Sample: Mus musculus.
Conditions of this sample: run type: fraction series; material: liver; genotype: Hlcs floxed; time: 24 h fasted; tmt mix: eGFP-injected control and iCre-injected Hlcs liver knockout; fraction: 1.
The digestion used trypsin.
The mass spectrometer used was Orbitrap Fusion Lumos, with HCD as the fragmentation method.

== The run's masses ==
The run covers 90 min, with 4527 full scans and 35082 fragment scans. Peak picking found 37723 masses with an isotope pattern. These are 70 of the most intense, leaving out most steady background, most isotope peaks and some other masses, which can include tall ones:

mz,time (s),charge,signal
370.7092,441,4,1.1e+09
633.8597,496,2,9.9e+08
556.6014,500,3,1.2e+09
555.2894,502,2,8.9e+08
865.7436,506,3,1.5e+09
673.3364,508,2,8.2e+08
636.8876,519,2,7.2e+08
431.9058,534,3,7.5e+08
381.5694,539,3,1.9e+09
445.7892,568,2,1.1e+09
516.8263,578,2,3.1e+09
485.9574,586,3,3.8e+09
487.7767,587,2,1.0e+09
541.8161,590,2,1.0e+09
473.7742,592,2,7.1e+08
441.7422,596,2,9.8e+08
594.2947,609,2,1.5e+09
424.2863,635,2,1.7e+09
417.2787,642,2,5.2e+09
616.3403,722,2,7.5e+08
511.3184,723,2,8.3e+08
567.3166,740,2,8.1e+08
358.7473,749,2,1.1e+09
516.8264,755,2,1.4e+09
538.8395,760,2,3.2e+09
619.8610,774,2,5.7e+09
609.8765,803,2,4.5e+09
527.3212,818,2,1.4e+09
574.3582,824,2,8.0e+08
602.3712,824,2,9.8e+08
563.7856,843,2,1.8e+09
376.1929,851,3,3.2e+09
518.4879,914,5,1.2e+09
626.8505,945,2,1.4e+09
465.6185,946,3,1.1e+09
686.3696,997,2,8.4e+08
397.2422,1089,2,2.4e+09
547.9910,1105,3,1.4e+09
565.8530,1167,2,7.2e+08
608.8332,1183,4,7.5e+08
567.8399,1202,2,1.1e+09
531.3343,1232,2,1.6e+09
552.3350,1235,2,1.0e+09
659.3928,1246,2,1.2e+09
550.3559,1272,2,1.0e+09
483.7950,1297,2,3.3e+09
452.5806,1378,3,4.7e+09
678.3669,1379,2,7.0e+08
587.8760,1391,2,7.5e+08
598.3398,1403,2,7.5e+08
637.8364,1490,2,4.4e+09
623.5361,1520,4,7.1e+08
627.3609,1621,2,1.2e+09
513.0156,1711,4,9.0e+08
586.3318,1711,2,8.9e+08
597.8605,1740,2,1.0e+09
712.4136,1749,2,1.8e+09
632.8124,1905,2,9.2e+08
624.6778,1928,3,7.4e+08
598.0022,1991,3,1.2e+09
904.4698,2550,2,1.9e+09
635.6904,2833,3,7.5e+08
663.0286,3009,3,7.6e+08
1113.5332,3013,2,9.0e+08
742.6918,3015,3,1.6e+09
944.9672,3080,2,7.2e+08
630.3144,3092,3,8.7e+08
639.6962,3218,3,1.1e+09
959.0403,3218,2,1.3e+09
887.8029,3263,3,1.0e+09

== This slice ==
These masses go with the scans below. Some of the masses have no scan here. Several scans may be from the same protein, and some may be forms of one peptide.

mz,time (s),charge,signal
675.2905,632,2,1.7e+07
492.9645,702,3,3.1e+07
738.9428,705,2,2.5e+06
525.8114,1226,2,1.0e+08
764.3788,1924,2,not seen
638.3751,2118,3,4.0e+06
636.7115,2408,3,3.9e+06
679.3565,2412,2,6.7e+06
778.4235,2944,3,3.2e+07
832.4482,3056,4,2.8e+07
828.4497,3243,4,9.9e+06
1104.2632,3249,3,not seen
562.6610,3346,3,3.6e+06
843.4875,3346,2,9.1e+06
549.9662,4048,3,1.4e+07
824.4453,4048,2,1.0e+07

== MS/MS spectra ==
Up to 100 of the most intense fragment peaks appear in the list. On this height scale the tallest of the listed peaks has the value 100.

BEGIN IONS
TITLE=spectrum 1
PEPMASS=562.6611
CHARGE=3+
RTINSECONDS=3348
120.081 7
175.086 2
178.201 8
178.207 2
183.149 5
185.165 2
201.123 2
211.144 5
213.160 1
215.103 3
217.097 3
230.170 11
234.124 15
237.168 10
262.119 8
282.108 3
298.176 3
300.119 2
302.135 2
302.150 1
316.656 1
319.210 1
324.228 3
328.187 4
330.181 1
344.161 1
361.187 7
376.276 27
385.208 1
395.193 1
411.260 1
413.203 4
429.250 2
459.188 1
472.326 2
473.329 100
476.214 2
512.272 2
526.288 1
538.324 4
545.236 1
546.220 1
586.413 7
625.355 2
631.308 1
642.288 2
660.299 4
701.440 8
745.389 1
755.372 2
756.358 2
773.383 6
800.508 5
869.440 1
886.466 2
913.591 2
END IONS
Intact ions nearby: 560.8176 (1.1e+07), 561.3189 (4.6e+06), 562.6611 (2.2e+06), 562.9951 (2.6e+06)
Candidate peptides:
1. NFVDSPIIVDIPK(tmt)	firm, 99%
Peak annotations:
| m/z | ion |
|---|---|
| 120.081 | imm. F |
| 183.149 | int(PI-28) |
| 185.165 | int(IV-28) |
| 211.144 | int(PI) |
| 213.160 | int(IV) |
| 215.103 | int(VD) |
| 230.170 | whole tag |
| 234.124 | a2 |
| 237.168 | y2(2+) |
| 262.119 | b2 |
| 282.108 | int(DSP-18) |
| 298.176 | int(SPI) |
| 300.119 | int(DSP) |
| 302.135 | int(VDS) |
| 324.228 | int(PII) |
| 328.187 | int(IVD) |
| 344.161 | b3-17 |
| 361.187 | b3 |
| 376.276 | y1 |
| 411.260 | int(SPII) |
| 413.203 | int(DSPI) |
| 459.188 | b4-17 |
| 473.329 | y2 |
| 476.214 | b4 |
| 538.324 | int(PIIVD) |
| 545.236 | b5-18 |
| 546.220 | b5-17 |
| 586.413 | y3 |
| 642.288 | b6-18 |
| 660.299 | b6 |
| 701.440 | y4 |
| 745.389 | a7 |
| 755.372 | b7-18 |
| 756.358 | b7-17 |
| 773.383 | b7 |
| 800.508 | y5 |
| 869.440 | b8-17 |
| 886.466 | b8 |
| 913.591 | y6 |

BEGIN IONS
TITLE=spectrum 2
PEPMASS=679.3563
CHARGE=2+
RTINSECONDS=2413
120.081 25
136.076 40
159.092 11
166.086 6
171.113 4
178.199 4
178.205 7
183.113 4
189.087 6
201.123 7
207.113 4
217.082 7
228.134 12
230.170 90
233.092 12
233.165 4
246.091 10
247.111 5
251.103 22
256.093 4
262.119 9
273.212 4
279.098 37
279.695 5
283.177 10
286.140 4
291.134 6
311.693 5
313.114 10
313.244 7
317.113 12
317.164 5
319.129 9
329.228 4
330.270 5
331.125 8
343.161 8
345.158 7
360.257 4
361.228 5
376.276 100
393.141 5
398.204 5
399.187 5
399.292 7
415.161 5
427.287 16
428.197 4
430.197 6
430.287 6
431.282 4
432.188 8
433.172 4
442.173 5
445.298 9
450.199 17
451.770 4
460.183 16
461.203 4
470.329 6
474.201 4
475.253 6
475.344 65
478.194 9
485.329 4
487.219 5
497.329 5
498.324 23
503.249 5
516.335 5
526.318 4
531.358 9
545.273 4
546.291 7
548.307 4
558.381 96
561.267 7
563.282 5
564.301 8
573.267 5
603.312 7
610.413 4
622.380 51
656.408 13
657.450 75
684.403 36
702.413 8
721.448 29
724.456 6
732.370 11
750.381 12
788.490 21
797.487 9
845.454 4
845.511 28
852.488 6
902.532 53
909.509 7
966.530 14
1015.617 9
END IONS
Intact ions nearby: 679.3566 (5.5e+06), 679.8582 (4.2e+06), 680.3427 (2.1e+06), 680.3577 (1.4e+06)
Candidate peptides:
1. YDLGGMVM(ox)VK(tmt)	firm, 99%
Peak annotations:
| m/z | ion |
|---|---|
| 136.076 | imm. Y |
| 228.134 | int(LGG) |
| 230.170 | whole tag |
| 246.091 | int(GGM) |
| 251.103 | a2 |
| 279.098 | b2 |
| 286.140 | int(DLG) |
| 343.161 | int(DLGG) |
| 345.158 | int(GGMV) |
| 376.276 | y1 |
| 475.253 | y7-17(2+) |
| 475.344 | y2 |
| 558.381 | y3-64 |
| 622.380 | y3 |
| 657.450 | y4-64 |
| 721.448 | y4 |
| 788.490 | y5-64 |
| 845.511 | y6-64 |
| 852.488 | y5 |
| 902.532 | y7-64 |
| 909.509 | y6 |
| 966.530 | y7 |
| 1015.617 | y8-64 |

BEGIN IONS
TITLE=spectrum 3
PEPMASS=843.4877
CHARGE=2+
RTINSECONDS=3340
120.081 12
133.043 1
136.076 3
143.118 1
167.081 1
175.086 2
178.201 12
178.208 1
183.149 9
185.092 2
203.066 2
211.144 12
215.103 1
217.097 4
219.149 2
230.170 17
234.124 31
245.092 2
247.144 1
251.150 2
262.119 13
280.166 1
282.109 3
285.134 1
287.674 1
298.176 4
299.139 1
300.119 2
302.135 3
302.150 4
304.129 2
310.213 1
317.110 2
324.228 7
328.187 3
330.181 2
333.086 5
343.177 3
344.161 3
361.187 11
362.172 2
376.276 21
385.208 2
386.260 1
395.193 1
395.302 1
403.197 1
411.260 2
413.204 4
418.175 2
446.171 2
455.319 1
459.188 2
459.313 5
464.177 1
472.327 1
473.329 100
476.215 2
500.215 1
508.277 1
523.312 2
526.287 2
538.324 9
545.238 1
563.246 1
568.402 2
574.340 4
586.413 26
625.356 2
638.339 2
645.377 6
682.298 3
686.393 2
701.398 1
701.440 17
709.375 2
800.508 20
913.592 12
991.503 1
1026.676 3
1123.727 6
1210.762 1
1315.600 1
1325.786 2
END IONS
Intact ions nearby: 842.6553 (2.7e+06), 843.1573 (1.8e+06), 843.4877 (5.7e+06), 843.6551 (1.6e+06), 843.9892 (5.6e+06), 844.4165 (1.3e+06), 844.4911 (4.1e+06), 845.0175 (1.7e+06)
Same neutral mass as scan 1, in a different charge state and at about the same time. The peaks in common include scan 1's b3, b4, y1, y2, y3, y4, y5 and y6.
Candidate peptides:
1. NFVDSPIIVDIPK(tmt)	firm, 99%
Peak annotations:
| m/z | ion |
|---|---|
| 120.081 | imm. F |
| 167.081 | int(SP-18) |
| 183.149 | int(PI-28) |
| 185.092 | int(SP) |
| 203.066 | int(DS) |
| 211.144 | int(PI) |
| 215.103 | int(VD) |
| 219.149 | int(FV-28) |
| 230.170 | whole tag |
| 234.124 | a2 |
| 245.092 | b2-17 |
| 247.144 | int(FV) |
| 262.119 | b2 |
| 280.166 | int(SPI-18) |
| 282.109 | int(DSP-18) |
| 298.176 | int(SPI) |
| 300.119 | int(DSP) |
| 302.135 | int(VDS) |
| 324.228 | int(PII) |
| 328.187 | int(IVD) |
| 343.177 | b3-18 |
| 344.161 | b3-17 |
| 361.187 | b3 |
| 362.172 | int(FVD) |
| 376.276 | y1 |
| 411.260 | int(SPII) |
| 413.204 | int(DSPI) |
| 455.319 | y2-18 |
| 459.188 | b4-17 |
| 473.329 | y2 |
| 476.215 | b4 |
| 538.324 | int(PIIVD) |
| 545.238 | b5-18 |
| 563.246 | b5 |
| 568.402 | y3-18 |
| 586.413 | y3 |
| 701.440 | y4 |
| 800.508 | y5 |
| 913.592 | y6 |
| 1026.676 | y7 |
| 1123.727 | y8 |
| 1210.762 | y9 |
| 1325.786 | y10 |

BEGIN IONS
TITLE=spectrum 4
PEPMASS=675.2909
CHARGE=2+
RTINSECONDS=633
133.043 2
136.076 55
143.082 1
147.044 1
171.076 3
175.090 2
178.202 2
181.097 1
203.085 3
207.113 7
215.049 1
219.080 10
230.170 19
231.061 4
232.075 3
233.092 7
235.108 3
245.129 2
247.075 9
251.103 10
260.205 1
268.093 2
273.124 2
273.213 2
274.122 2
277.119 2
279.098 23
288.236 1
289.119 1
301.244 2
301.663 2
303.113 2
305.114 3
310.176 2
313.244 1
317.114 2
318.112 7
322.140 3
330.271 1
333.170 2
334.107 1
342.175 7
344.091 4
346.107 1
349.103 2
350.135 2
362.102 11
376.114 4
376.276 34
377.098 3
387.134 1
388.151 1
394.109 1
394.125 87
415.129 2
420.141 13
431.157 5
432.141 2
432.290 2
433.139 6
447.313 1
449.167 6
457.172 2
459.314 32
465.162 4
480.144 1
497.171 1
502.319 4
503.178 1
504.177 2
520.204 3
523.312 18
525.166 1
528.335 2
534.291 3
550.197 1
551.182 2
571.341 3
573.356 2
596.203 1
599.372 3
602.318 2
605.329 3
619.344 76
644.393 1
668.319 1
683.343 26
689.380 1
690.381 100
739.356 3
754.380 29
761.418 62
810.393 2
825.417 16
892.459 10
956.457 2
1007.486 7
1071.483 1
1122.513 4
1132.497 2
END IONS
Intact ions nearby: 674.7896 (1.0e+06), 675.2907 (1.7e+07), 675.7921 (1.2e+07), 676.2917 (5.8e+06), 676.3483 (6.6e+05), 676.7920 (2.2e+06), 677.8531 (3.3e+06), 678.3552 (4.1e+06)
Candidate peptides:
1. YDDMAAC(cam)M(ox)K(tmt)	firm, 99%
Peak annotations:
| m/z | ion |
|---|---|
| 133.043 | imm. C(cam) |
| 136.076 | imm. Y |
| 230.170 | whole tag |
| 251.103 | a2 |
| 274.122 | int(MAA) |
| 279.098 | b2 |
| 303.113 | int(AAC(cam)) |
| 318.112 | int(DMA) |
| 362.102 | int(DDM) |
| 376.114 | b3-18 |
| 376.276 | y1 |
| 394.125 | b3 |
| 433.139 | int(DDMA) |
| 459.314 | y2-64 |
| 497.171 | a4 |
| 523.312 | y2 |
| 525.166 | b4 |
| 596.203 | b5 |
| 619.344 | y3-64 |
| 683.343 | y3 |
| 690.381 | y4-64 |
| 754.380 | y4 |
| 761.418 | y5-64 |
| 825.417 | y5 |
| 892.459 | y6-64 |
| 956.457 | y6 |
| 1007.486 | y7-64 |
| 1071.483 | y7 |
| 1122.513 | y8-64 |

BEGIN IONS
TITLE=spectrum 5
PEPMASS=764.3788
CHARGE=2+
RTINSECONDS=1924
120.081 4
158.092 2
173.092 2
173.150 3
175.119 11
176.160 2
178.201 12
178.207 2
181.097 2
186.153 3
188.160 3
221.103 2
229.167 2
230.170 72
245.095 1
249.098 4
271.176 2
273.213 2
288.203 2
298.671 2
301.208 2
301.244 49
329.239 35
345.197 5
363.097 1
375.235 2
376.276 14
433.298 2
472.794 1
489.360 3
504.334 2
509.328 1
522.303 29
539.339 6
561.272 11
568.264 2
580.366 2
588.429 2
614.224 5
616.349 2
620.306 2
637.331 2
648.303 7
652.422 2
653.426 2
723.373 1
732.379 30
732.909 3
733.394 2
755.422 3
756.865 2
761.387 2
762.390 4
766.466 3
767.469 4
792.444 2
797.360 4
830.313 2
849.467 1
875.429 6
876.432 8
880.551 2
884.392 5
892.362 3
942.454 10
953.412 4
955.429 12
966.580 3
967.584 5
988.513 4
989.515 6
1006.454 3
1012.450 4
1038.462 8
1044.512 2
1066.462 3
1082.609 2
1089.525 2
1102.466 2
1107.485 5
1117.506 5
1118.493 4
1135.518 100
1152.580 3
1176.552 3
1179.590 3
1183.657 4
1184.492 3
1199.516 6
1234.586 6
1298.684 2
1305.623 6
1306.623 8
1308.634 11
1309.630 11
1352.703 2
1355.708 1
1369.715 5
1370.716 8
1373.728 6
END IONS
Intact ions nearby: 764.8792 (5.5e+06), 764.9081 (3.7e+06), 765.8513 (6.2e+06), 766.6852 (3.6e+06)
Candidate peptides:
1. (tmt)-VPM(ox)ASC(cam)DFSIR	firm, 99%
Peak annotations:
| m/z | ion |
|---|---|
| 120.081 | imm. F |
| 158.092 | y1-17 |
| 175.119 | y1 |
| 230.170 | whole tag |
| 271.176 | y2-17 |
| 288.203 | y2 |
| 301.244 | a1 |
| 329.239 | b1 |
| 363.097 | int(SC(cam)D) |
| 375.235 | y3 |
| 509.328 | b3-64 |
| 522.303 | y4 |
| 580.366 | b4-64 |
| 620.306 | y5-17 |
| 637.331 | y5 |
| 732.379 | p-64(2+) |
| 797.360 | y6 |
| 884.392 | y7 |
| 942.454 | b7-64 |
| 955.429 | y8 |
| 1006.454 | b7 |
| 1038.462 | y9-64 |
| 1089.525 | b8-64 |
| 1102.466 | y9 |
| 1135.518 | b8-18 |
| 1176.552 | b9-64 |
| 1199.516 | y10 |
Probable co-eluting peptide: (tmt)-DTDSINLYK(tmt), 2+, precursor 763.93. Ions: y1 376.276, y2 539.339, b3 561.272, b4 648.303, y3 652.422, b5 761.387, y4 766.466, b6 875.429, y6 966.580, b7 988.513

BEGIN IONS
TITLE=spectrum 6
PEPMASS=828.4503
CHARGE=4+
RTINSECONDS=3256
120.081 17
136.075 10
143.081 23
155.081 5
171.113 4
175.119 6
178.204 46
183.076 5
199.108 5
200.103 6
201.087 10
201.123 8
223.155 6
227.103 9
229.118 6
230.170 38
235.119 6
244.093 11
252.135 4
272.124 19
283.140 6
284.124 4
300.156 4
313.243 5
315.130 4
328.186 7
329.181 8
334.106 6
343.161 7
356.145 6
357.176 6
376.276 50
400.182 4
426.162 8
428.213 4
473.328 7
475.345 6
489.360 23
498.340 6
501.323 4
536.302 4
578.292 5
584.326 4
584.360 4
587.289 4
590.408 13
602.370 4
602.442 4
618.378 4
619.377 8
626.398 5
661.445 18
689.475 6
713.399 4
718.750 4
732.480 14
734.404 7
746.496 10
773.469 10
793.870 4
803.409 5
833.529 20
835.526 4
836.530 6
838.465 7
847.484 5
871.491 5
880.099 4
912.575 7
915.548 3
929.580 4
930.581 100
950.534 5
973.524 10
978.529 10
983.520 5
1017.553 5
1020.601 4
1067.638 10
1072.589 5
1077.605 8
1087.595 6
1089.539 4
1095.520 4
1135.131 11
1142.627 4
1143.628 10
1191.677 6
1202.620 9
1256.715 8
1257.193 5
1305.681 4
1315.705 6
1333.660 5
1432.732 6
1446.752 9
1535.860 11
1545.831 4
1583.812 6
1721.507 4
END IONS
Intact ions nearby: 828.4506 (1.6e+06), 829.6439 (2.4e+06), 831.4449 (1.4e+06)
Candidate peptides:
1. AAEAGADLVMLDNFK(tmt)PEELHPTAATLK(tmt)	firm, 99%
Peak annotations:
| m/z | ion |
|---|---|
| 120.081 | imm. F |
| 143.081 | b2 |
| 171.113 | int(PT-28) |
| 183.076 | int(AE-18) |
| 199.108 | int(PT) |
| 200.103 | int(AGA) |
| 201.087 | int(AE) |
| 201.123 | int(DL-28) |
| 227.103 | int(PE) |
| 229.118 | int(DL) |
| 230.170 | whole tag |
| 235.119 | int(HP) |
| 244.093 | int(GAD) |
| 272.124 | b3 |
| 300.156 | int(ADL) |
| 315.130 | int(AGAD) |
| 328.186 | int(DLV) |
| 343.161 | b4 |
| 356.145 | int(PEE) |
| 357.176 | int(GADL) |
| 376.276 | y1 |
| 400.182 | b5 |
| 489.360 | y2 |
| 584.360 | int(K(tmt)PE) |
| 590.408 | y3 |
| 619.377 | int(NFK(tmt)) |
| 661.445 | y4 |
| 713.399 | int(K(tmt)PEE) |
| 718.750 | y15(3+) |
| 732.480 | y5 |
| 734.404 | int(DNFK(tmt)) |
| 833.529 | y6 |
| 838.465 | y18(3+) |
| 871.491 | y19(3+) |
| 912.575 | y7-18 |
| 930.581 | y7 |
| 1020.601 | y14(2+) |
| 1067.638 | y8 |
| 1135.131 | y16(2+) |
| 1191.677 | y17(2+) |
| 1257.193 | y18(2+) |
| 1535.860 | y12 |

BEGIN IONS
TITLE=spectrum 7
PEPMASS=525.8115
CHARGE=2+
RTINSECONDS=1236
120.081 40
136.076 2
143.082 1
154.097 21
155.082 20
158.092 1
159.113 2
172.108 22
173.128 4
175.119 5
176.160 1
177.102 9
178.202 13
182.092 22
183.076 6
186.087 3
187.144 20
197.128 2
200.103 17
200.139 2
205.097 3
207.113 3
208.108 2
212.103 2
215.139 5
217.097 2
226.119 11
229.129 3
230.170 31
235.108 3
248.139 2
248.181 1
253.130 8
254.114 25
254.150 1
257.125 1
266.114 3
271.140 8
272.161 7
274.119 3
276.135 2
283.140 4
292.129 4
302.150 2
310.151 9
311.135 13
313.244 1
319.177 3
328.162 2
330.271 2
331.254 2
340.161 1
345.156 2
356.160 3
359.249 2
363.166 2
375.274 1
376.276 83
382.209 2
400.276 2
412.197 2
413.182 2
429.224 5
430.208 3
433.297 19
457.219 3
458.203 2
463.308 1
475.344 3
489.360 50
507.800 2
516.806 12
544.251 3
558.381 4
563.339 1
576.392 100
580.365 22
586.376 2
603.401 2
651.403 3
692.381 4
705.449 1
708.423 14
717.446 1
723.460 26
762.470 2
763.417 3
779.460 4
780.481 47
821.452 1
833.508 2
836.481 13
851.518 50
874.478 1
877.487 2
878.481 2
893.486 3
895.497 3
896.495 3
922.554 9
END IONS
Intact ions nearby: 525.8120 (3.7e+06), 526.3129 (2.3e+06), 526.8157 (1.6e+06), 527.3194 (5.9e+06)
Candidate peptides:
1. QAAGFSLK(tmt)	firm, 99%
Peak annotations:
| m/z | ion |
|---|---|
| 120.081 | imm. F |
| 143.082 | int(AA) |
| 172.108 | a2 |
| 177.102 | int(GF-28) |
| 182.092 | b2-18 |
| 183.076 | b2-17 |
| 200.103 | b2 |
| 205.097 | int(GF) |
| 207.113 | int(FS-28) |
| 217.097 | int(FS-18) |
| 230.170 | whole tag |
| 235.108 | int(FS) |
| 253.130 | b3-18 |
| 254.114 | b3-17 |
| 271.140 | b3 |
| 274.119 | int(GFS-18) |
| 276.135 | int(AGF) |
| 292.129 | int(GFS) |
| 310.151 | b4-18 |
| 311.135 | b4-17 |
| 328.162 | b4 |
| 359.249 | y1-17 |
| 363.166 | int(AGFS) |
| 376.276 | y1 |
| 457.219 | b5-18 |
| 458.203 | b5-17 |
| 489.360 | y2 |
| 516.806 | p-18(2+) |
| 544.251 | b6-18 |
| 558.381 | y3-18 |
| 576.392 | y3 |
| 705.449 | y4-18 |
| 723.460 | y4 |
| 762.470 | y5-18 |
| 780.481 | y5 |
| 833.508 | y6-18 |
| 851.518 | y6 |
| 922.554 | y7 |

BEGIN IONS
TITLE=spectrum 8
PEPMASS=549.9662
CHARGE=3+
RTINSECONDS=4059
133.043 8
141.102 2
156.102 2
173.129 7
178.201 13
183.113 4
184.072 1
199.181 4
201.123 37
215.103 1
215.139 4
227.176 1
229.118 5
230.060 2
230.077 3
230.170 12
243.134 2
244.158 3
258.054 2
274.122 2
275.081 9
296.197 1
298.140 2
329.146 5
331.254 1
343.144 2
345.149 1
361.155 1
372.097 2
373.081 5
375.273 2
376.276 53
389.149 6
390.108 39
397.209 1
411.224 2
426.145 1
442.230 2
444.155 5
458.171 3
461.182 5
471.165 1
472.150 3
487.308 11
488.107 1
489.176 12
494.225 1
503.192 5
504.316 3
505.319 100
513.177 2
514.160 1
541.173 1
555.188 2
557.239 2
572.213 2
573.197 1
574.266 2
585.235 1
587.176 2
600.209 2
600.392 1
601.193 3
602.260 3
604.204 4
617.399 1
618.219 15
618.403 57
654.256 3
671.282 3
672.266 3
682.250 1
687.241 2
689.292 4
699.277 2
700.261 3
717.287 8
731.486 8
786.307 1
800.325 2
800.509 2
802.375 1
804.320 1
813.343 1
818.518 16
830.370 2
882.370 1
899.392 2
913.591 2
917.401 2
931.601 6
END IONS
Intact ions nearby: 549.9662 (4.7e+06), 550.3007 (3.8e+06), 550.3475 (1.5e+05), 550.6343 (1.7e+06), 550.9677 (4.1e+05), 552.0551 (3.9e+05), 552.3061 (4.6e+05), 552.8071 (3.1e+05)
Candidate peptides:
1. DIC(cam)NDVLSLLEK(tmt)	firm, 99%
Peak annotations:
| m/z | ion |
|---|---|
| 133.043 | imm. C(cam) |
| 199.181 | int(LL-28) |
| 201.123 | a2 |
| 215.103 | int(DV) |
| 215.139 | int(LE-28) |
| 227.176 | int(LL) |
| 229.118 | b2 |
| 230.077 | int(ND) |
| 230.170 | whole tag |
| 243.134 | int(LE) |
| 244.158 | y2-18(2+) |
| 274.122 | int(IC(cam)) |
| 275.081 | int(C(cam)N) |
| 329.146 | int(NDV) |
| 361.155 | a3 |
| 376.276 | y1 |
| 389.149 | b3 |
| 390.108 | int(C(cam)ND) |
| 442.230 | int(NDVL) |
| 487.308 | y2-18 |
| 489.176 | int(C(cam)NDV) |
| 503.192 | b4 |
| 505.319 | y2 |
| 600.209 | b5-18 |
| 600.392 | y3-18 |
| 601.193 | b5-17 |
| 618.219 | b5 |
| 618.403 | y3 |
| 689.292 | a6 |
| 699.277 | b6-18 |
| 700.261 | b6-17 |
| 717.287 | b6 |
| 731.486 | y4 |
| 800.509 | y5-18 |
| 802.375 | a7 |
| 813.343 | b7-17 |
| 818.518 | y5 |
| 830.370 | b7 |
| 899.392 | b8-18 |
| 913.591 | y6-18 |
| 917.401 | b8 |
| 931.601 | y6 |

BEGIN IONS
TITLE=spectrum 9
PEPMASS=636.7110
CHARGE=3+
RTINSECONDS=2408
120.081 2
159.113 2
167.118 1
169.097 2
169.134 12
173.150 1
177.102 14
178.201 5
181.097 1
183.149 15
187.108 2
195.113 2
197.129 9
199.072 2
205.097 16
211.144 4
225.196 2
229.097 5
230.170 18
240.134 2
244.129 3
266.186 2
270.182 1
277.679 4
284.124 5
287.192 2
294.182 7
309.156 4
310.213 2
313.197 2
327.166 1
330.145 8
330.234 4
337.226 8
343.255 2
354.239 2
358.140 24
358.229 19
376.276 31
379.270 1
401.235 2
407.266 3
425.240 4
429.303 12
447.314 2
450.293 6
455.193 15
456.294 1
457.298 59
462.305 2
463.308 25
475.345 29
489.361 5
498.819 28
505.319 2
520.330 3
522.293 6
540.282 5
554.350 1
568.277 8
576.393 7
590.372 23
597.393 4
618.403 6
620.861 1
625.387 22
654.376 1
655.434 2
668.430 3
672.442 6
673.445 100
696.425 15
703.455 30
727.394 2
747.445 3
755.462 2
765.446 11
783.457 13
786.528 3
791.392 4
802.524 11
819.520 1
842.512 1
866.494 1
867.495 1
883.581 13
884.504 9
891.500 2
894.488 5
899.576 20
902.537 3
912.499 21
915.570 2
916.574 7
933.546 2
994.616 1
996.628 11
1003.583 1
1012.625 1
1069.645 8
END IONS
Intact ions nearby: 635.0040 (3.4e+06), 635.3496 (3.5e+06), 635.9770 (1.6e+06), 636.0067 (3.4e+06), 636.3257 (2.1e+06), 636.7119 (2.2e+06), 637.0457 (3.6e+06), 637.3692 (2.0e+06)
Candidate peptides:
1. (tmt)-GAVPAASEPPVLDVK(tmt)	firm, 99%
Peak annotations:
| m/z | ion |
|---|---|
| 167.118 | int(PP-28) |
| 169.097 | int(PA) |
| 169.134 | int(VP-28) |
| 195.113 | int(PP) |
| 197.129 | int(VP) |
| 230.170 | whole tag |
| 240.134 | int(PAA) |
| 287.192 | b1 |
| 294.182 | int(PPV) |
| 310.213 | int(PVL) |
| 327.166 | int(PAAS) |
| 330.234 | a2 |
| 358.229 | b2 |
| 376.276 | y1 |
| 407.266 | int(PPVL) |
| 425.240 | int(PVLD) |
| 429.303 | a3 |
| 450.293 | y6(2+) |
| 457.298 | b3 |
| 475.345 | y2 |
| 498.819 | y7(2+) |
| 522.293 | int(PPVLD) |
| 554.350 | b4 |
| 590.372 | y3 |
| 597.393 | a5 |
| 625.387 | b5 |
| 668.430 | a6 |
| 696.425 | b6 |
| 703.455 | y4 |
| 755.462 | a7 |
| 765.446 | b7-18 |
| 783.457 | b7 |
| 802.524 | y5 |
| 884.504 | a8 |
| 894.488 | b8-18 |
| 899.576 | y6 |
| 912.499 | b8 |
| 996.628 | y7 |

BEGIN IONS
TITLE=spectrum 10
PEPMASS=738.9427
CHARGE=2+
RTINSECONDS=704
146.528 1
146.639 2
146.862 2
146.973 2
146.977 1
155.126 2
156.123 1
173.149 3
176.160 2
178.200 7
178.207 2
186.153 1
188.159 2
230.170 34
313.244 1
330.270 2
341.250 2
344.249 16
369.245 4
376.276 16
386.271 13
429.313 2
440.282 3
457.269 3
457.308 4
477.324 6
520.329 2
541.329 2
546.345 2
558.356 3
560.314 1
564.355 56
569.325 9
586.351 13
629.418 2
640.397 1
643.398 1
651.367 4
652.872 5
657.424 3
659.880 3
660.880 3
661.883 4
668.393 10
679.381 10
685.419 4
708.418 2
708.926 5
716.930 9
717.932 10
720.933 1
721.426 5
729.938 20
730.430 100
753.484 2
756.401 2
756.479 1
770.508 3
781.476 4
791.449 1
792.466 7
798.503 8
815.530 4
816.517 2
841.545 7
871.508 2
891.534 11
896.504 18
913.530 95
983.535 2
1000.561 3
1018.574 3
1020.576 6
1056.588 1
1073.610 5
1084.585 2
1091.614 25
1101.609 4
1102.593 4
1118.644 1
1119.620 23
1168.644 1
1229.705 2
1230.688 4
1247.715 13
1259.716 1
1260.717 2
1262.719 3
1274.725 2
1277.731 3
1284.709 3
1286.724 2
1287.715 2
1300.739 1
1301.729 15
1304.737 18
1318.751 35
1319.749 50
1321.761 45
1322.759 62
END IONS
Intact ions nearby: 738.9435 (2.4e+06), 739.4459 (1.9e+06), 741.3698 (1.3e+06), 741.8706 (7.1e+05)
Candidate peptides:
1. (tmt)-RAEVLDSTK(tmt)	firm, 99%
Peak annotations:
| m/z | ion |
|---|---|
| 230.170 | whole tag |
| 376.276 | y1 |
| 386.271 | b1 |
| 429.313 | a2 |
| 440.282 | b2-17 |
| 457.269 | b6(2+) |
| 457.308 | b2 |
| 477.324 | y2 |
| 546.345 | y3-18 |
| 558.356 | a3 |
| 564.355 | y3 |
| 569.325 | b3-17 |
| 586.351 | b3 |
| 657.424 | a4 |
| 668.393 | b4-17 |
| 679.381 | y4 |
| 685.419 | b4 |
| 729.938 | p-18(2+) |
| 730.430 | p-17(2+) |
| 770.508 | a5 |
| 781.476 | b5-17 |
| 792.466 | y5 |
| 798.503 | b5 |
| 891.534 | y6 |
| 896.504 | b6-17 |
| 913.530 | b6 |
| 983.535 | b7-17 |
| 1000.561 | b7 |
| 1020.576 | y7 |
| 1073.610 | y8-18 |
| 1084.585 | b8-17 |
| 1091.614 | y8 |
| 1101.609 | b8 |

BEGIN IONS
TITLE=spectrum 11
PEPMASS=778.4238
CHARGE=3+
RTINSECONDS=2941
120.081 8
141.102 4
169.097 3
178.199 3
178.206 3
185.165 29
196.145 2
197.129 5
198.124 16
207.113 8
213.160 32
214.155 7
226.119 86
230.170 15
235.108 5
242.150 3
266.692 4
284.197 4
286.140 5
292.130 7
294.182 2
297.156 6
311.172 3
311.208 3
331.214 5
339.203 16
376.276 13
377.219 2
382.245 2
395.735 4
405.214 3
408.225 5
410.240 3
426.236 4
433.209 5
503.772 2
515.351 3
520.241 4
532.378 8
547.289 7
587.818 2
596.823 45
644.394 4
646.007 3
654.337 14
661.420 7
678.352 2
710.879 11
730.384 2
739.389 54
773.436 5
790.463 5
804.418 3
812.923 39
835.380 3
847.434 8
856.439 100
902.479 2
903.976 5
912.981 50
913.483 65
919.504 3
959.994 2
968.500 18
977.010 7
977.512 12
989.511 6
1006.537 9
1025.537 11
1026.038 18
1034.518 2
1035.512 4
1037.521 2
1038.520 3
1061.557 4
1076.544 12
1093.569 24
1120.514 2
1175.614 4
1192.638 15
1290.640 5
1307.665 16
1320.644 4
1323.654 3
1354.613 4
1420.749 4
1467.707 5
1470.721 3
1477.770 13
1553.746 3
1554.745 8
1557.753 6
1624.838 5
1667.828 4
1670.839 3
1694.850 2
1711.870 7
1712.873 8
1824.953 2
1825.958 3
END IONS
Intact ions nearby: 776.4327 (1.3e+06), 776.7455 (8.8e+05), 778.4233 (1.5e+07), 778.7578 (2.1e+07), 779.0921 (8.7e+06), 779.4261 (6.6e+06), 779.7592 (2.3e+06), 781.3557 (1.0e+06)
Candidate peptides:
1. VLAPQISFGLDVSSEEERK(tmt)	firm, 99%
Peak annotations:
| m/z | ion |
|---|---|
| 120.081 | imm. F |
| 141.102 | int(AP-28) |
| 169.097 | int(AP) |
| 185.165 | a2 |
| 198.124 | int(PQ-28) |
| 207.113 | int(SF-28) |
| 213.160 | b2 |
| 214.155 | int(QI-28) |
| 226.119 | int(PQ) |
| 230.170 | whole tag |
| 235.108 | int(SF) |
| 242.150 | int(QI) |
| 266.692 | y2(2+) |
| 284.197 | b3 |
| 286.140 | int(GLD) |
| 292.130 | int(SFG) |
| 297.156 | int(APQ) |
| 331.214 | y3(2+) |
| 339.203 | int(PQI) |
| 376.276 | y1 |
| 395.735 | y4(2+) |
| 405.214 | int(ISFG) |
| 410.240 | int(LAPQ) |
| 426.236 | int(PQIS) |
| 433.209 | int(FGLD) |
| 503.772 | y6(2+) |
| 515.351 | y2-17 |
| 532.378 | y2 |
| 547.289 | y7(2+) |
| 587.818 | y8-18(2+) |
| 596.823 | y8(2+) |
| 644.394 | y3-17 |
| 654.337 | y9(2+) |
| 661.420 | y3 |
| 710.879 | y10(2+) |
| 730.384 | y11-18(2+) |
| 739.389 | y11(2+) |
| 773.436 | y4-17 |
| 790.463 | y4 |
| 812.923 | y12(2+) |
| 847.434 | y13-18(2+) |
| 856.439 | y13(2+) |
| 902.479 | y5-17 |
| 903.976 | y14-18(2+) |
| 912.981 | y14(2+) |
| 913.483 | y14(2+) M+1 |
| 919.504 | y5 |
| 968.500 | y15-17(2+) |
| 977.010 | y15(2+) |
| 977.512 | y15(2+) M+1 |
| 989.511 | y6-17 |
| 1006.537 | y6 |
| 1025.537 | y16(2+) |
| 1026.038 | y16(2+) M+1 |
| 1076.544 | y7-17 |
| 1093.569 | y7 |
| 1175.614 | y8-17 |
| 1192.638 | y8 |
| 1290.640 | y9-17 |
| 1307.665 | y9 |
| 1420.749 | y10 |
| 1477.770 | y11 |
| 1624.838 | y12 |
| 1694.850 | y13-17 |
| 1711.870 | y13 |
| 1712.873 | y13 M+1 |
| 1824.953 | y14 |
| 1825.958 | y14 M+1 |

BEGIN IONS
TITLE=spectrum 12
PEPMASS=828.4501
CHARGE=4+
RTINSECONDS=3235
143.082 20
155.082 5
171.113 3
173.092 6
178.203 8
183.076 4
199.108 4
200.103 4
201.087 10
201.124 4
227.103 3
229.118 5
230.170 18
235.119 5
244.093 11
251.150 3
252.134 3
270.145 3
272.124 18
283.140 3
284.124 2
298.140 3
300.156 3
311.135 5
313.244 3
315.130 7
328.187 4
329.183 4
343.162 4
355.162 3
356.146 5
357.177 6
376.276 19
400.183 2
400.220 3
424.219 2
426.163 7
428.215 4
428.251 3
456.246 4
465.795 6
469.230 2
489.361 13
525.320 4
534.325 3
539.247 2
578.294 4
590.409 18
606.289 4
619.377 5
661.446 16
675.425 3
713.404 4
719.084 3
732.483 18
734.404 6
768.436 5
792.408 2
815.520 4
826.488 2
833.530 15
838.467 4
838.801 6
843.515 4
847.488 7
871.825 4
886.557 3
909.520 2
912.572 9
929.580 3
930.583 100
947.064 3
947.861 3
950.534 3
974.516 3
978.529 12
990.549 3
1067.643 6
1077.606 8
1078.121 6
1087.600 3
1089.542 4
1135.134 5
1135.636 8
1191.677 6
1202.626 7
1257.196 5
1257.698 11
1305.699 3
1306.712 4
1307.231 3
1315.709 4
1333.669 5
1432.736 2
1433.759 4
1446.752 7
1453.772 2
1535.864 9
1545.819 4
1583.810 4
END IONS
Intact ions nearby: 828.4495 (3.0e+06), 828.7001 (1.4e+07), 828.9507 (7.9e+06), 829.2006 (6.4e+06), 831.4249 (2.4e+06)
Same precursor as scan 6 and at about the same time. Recurring here: scan 6's y6, y7, y8, y12, y16(2+), y17(2+), y18(2+) and y18(3+).
Candidate peptides:
1. AAEAGADLVMLDNFK(tmt)PEELHPTAATLK(tmt)	firm, 99%
Peak annotations:
| m/z | ion |
|---|---|
| 143.082 | b2 |
| 155.082 | int(TA-18) |
| 171.113 | int(PT-28) |
| 173.092 | int(TA) |
| 183.076 | int(AE-18) |
| 199.108 | int(PT) |
| 200.103 | int(AGA) |
| 201.087 | int(AE) |
| 201.124 | int(DL-28) |
| 227.103 | int(PE) |
| 229.118 | int(DL) |
| 230.170 | whole tag |
| 235.119 | int(HP) |
| 244.093 | int(GAD) |
| 251.150 | int(LH) |
| 252.134 | int(PTA-18) |
| 270.145 | int(PTA) |
| 272.124 | b3 |
| 300.156 | int(ADL) |
| 315.130 | int(AGAD) |
| 328.187 | int(DLV) |
| 343.162 | b4 |
| 356.146 | int(PEE) |
| 357.177 | int(GADL) |
| 376.276 | y1 |
| 400.183 | b5 |
| 465.795 | y7(2+) |
| 469.230 | int(PEEL) |
| 489.361 | y2 |
| 525.320 | y8-18(2+) |
| 534.325 | y8(2+) |
| 590.409 | y3 |
| 606.289 | int(PEELH) |
| 619.377 | int(NFK(tmt)) |
| 661.446 | y4 |
| 713.404 | int(K(tmt)PEE) |
| 732.483 | y5 |
| 734.404 | int(DNFK(tmt)) |
| 768.436 | y12(2+) |
| 815.520 | y6-18 |
| 833.530 | y6 |
| 838.467 | y18(3+) |
| 838.801 | y18(3+) M+1 |
| 912.572 | y7-18 |
| 930.583 | y7 |
| 947.064 | y13(2+) |
| 1067.643 | y8 |
| 1135.134 | y16(2+) |
| 1135.636 | y16(2+) M+1 |
| 1191.677 | y17(2+) |
| 1257.196 | y18(2+) |
| 1257.698 | y18(2+) M+1 |
| 1535.864 | y12 |

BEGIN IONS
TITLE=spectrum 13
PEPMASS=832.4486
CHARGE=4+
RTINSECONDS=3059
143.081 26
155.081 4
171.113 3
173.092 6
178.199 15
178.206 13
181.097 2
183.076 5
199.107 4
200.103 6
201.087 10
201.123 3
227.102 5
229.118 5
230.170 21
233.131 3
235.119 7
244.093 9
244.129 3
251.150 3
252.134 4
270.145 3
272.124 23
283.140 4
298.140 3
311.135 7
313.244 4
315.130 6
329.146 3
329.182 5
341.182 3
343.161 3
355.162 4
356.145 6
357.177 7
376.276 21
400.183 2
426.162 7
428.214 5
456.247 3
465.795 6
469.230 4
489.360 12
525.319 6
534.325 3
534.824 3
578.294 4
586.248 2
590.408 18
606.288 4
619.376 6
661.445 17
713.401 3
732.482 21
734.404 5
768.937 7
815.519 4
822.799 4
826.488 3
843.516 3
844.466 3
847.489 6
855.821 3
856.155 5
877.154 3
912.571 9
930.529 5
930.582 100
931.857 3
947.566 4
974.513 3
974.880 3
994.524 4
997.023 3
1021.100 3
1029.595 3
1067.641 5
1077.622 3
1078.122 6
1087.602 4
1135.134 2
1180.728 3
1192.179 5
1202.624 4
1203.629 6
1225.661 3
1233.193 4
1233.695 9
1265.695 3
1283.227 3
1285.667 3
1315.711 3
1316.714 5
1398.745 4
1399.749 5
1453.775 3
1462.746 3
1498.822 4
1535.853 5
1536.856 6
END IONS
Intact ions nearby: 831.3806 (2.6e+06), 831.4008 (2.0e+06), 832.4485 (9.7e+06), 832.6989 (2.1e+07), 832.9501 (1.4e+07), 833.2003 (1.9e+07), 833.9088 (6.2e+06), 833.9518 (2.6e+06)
Relative to scan 6, this peptide measures about 15.99 Da heavier. The peaks in common include scan 6's y2, y3, y4, y5, y7, y8, y12 and y16(2+).
Candidate peptides:
1. AAEAGADLVM(ox)LDNFK(tmt)PEELHPTAATLK(tmt)	firm, 99%
Peak annotations:
| m/z | ion |
|---|---|
| 143.081 | b2 |
| 155.081 | int(TA-18) |
| 171.113 | int(PT-28) |
| 173.092 | int(TA) |
| 181.097 | int(PT-18) |
| 183.076 | int(AE-18) |
| 199.107 | int(PT) |
| 200.103 | int(AGA) |
| 201.087 | int(AE) |
| 201.123 | int(DL-28) |
| 227.102 | int(PE) |
| 229.118 | int(DL) |
| 230.170 | whole tag |
| 235.119 | int(HP) |
| 244.093 | int(GAD) |
| 244.129 | a3 |
| 251.150 | int(LH) |
| 252.134 | int(PTA-18) |
| 270.145 | int(PTA) |
| 272.124 | b3 |
| 315.130 | int(AGAD) |
| 329.146 | int(AEAG) |
| 341.182 | int(PTAA) |
| 343.161 | b4 |
| 356.145 | int(PEE) |
| 357.177 | int(GADL) |
| 376.276 | y1 |
| 400.183 | b5 |
| 465.795 | y7(2+) |
| 469.230 | int(PEEL) |
| 489.360 | y2 |
| 525.319 | y8-18(2+) |
| 534.325 | y8(2+) |
| 534.824 | y8(2+) M+1 |
| 586.248 | b7 |
| 590.408 | y3 |
| 606.288 | int(PEELH) |
| 619.376 | int(NFK(tmt)) |
| 661.445 | y4 |
| 713.401 | int(K(tmt)PEE) |
| 732.482 | y5 |
| 734.404 | int(DNFK(tmt)) |
| 815.519 | y6-18 |
| 912.571 | y7-18 |
| 930.582 | y7 |
| 994.524 | b11-64 |
| 1067.641 | y8 |
| 1077.622 | y15(2+) |
| 1078.122 | y15(2+) M+1 |
| 1135.134 | y16(2+) |
| 1180.728 | y9 |
| 1535.853 | y12 |
| 1536.856 | y12 M+1 |

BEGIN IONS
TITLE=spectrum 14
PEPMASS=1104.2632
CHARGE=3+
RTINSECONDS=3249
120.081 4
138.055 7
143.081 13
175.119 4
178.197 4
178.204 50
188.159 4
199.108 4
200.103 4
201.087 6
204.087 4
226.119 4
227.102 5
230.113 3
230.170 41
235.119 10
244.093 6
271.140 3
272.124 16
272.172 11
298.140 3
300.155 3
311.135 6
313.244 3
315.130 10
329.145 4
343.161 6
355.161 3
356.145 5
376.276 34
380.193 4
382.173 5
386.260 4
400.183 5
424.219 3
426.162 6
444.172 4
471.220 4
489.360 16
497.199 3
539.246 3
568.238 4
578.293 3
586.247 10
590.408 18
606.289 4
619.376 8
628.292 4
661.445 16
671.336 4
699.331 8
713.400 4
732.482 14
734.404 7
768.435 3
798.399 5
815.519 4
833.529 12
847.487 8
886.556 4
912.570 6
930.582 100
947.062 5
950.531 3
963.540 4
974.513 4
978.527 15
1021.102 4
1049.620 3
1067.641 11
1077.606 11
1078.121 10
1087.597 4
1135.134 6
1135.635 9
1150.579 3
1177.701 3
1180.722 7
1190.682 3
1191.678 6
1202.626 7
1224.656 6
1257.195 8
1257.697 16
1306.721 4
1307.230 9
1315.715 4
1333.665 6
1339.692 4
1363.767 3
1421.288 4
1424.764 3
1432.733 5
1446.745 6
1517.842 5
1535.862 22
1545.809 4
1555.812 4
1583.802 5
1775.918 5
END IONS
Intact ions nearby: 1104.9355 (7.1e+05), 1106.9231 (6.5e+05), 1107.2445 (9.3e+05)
The same neutral mass as scan 12, in a different charge state and at about the same time. The peaks in common include scan 12's y7, y8, y12, y12(2+), y13(2+), y16(2+), y17(2+) and y18(2+).
Candidate peptides:
1. AAEAGADLVMLDNFK(tmt)PEELHPTAATLK(tmt)	firm, 99%
Peak annotations:
| m/z | ion |
|---|---|
| 120.081 | imm. F |
| 143.081 | b2 |
| 199.108 | int(PT) |
| 200.103 | int(AGA) |
| 201.087 | int(AE) |
| 227.102 | int(PE) |
| 230.170 | whole tag |
| 235.119 | int(HP) |
| 244.093 | int(GAD) |
| 272.124 | b3 |
| 300.155 | int(ADL) |
| 315.130 | int(AGAD) |
| 329.145 | int(AEAG) |
| 343.161 | b4 |
| 356.145 | int(PEE) |
| 376.276 | y1 |
| 380.193 | int(ELH) |
| 382.173 | b5-18 |
| 400.183 | b5 |
| 471.220 | b6 |
| 489.360 | y2 |
| 568.238 | b7-18 |
| 586.247 | b7 |
| 590.408 | y3 |
| 606.289 | int(PEELH) |
| 619.376 | int(NFK(tmt)) |
| 661.445 | y4 |
| 671.336 | a8 |
| 699.331 | b8 |
| 713.400 | int(K(tmt)PEE) |
| 732.482 | y5 |
| 734.404 | int(DNFK(tmt)) |
| 768.435 | y12(2+) |
| 798.399 | b9 |
| 815.519 | y6-18 |
| 833.529 | y6 |
| 912.570 | y7-18 |
| 930.582 | y7 |
| 947.062 | y13(2+) |
| 1067.641 | y8 |
| 1135.134 | y16(2+) |
| 1135.635 | y16(2+) M+1 |
| 1180.722 | y9 |
| 1191.678 | y17(2+) |
| 1257.195 | y18(2+) |
| 1257.697 | y18(2+) M+1 |
| 1306.721 | y19(2+) |
| 1307.230 | y19(2+) M+1 |
| 1517.842 | y12-18 |
| 1535.862 | y12 |
| 1775.918 | b15 |

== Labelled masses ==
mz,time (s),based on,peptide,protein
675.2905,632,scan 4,YDDMAAC(cam)M(ox)K(tmt),Ywhaz
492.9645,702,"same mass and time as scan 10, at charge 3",(tmt)-RAEVLDSTK(tmt),Uqcrfs1
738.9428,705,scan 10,(tmt)-RAEVLDSTK(tmt),Uqcrfs1
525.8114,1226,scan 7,QAAGFSLK(tmt),Qprt
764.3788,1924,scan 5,(tmt)-VPM(ox)ASC(cam)DFSIR,Gba1
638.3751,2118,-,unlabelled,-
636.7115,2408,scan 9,(tmt)-GAVPAASEPPVLDVK(tmt),Uqcrfs1
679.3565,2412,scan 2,YDLGGMVM(ox)VK(tmt),Qprt
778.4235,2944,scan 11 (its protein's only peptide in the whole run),VLAPQISFGLDVSSEEERK(tmt),Nqo2 (rests on one peptide)
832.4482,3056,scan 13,AAEAGADLVM(ox)LDNFK(tmt)PEELHPTAATLK(tmt),Qprt
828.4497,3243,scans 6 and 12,AAEAGADLVMLDNFK(tmt)PEELHPTAATLK(tmt),Qprt
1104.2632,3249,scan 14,AAEAGADLVMLDNFK(tmt)PEELHPTAATLK(tmt),Qprt
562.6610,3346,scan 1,NFVDSPIIVDIPK(tmt),Gba1
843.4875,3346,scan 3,NFVDSPIIVDIPK(tmt),Gba1
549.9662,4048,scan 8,DIC(cam)NDVLSLLEK(tmt),Ywhaz
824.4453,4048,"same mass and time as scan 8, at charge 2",DIC(cam)NDVLSLLEK(tmt),Ywhaz

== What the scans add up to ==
- Scans 1, 3 and 5: 2 peptides of Lysosomal acid glucosylceramidase (Gba1, P17439). These scans cover residues 140-150 and 414-426 of its 515 residues.
- Scans 2, 6, 7, 12, 13 and 14: 3 peptides of Nicotinate-nucleotide pyrophosphorylase [carboxylating] (Qprt, Q91X91). These scans cover residues 162-171, 190-197 and 211-237 of its 299 residues.
- Scans 4 and 8: 2 peptides of 14-3-3 protein zeta/delta (Ywhaz, P63101). These scans cover residues 19-27 and 92-103 of its 245 residues.
- Scans 9 and 10: 2 peptides of Cytochrome b-c1 complex subunit Rieske, mitochondrial (Uqcrfs1, Q9CR68). These scans cover residues 32-46 and 93-101 of its 274 residues.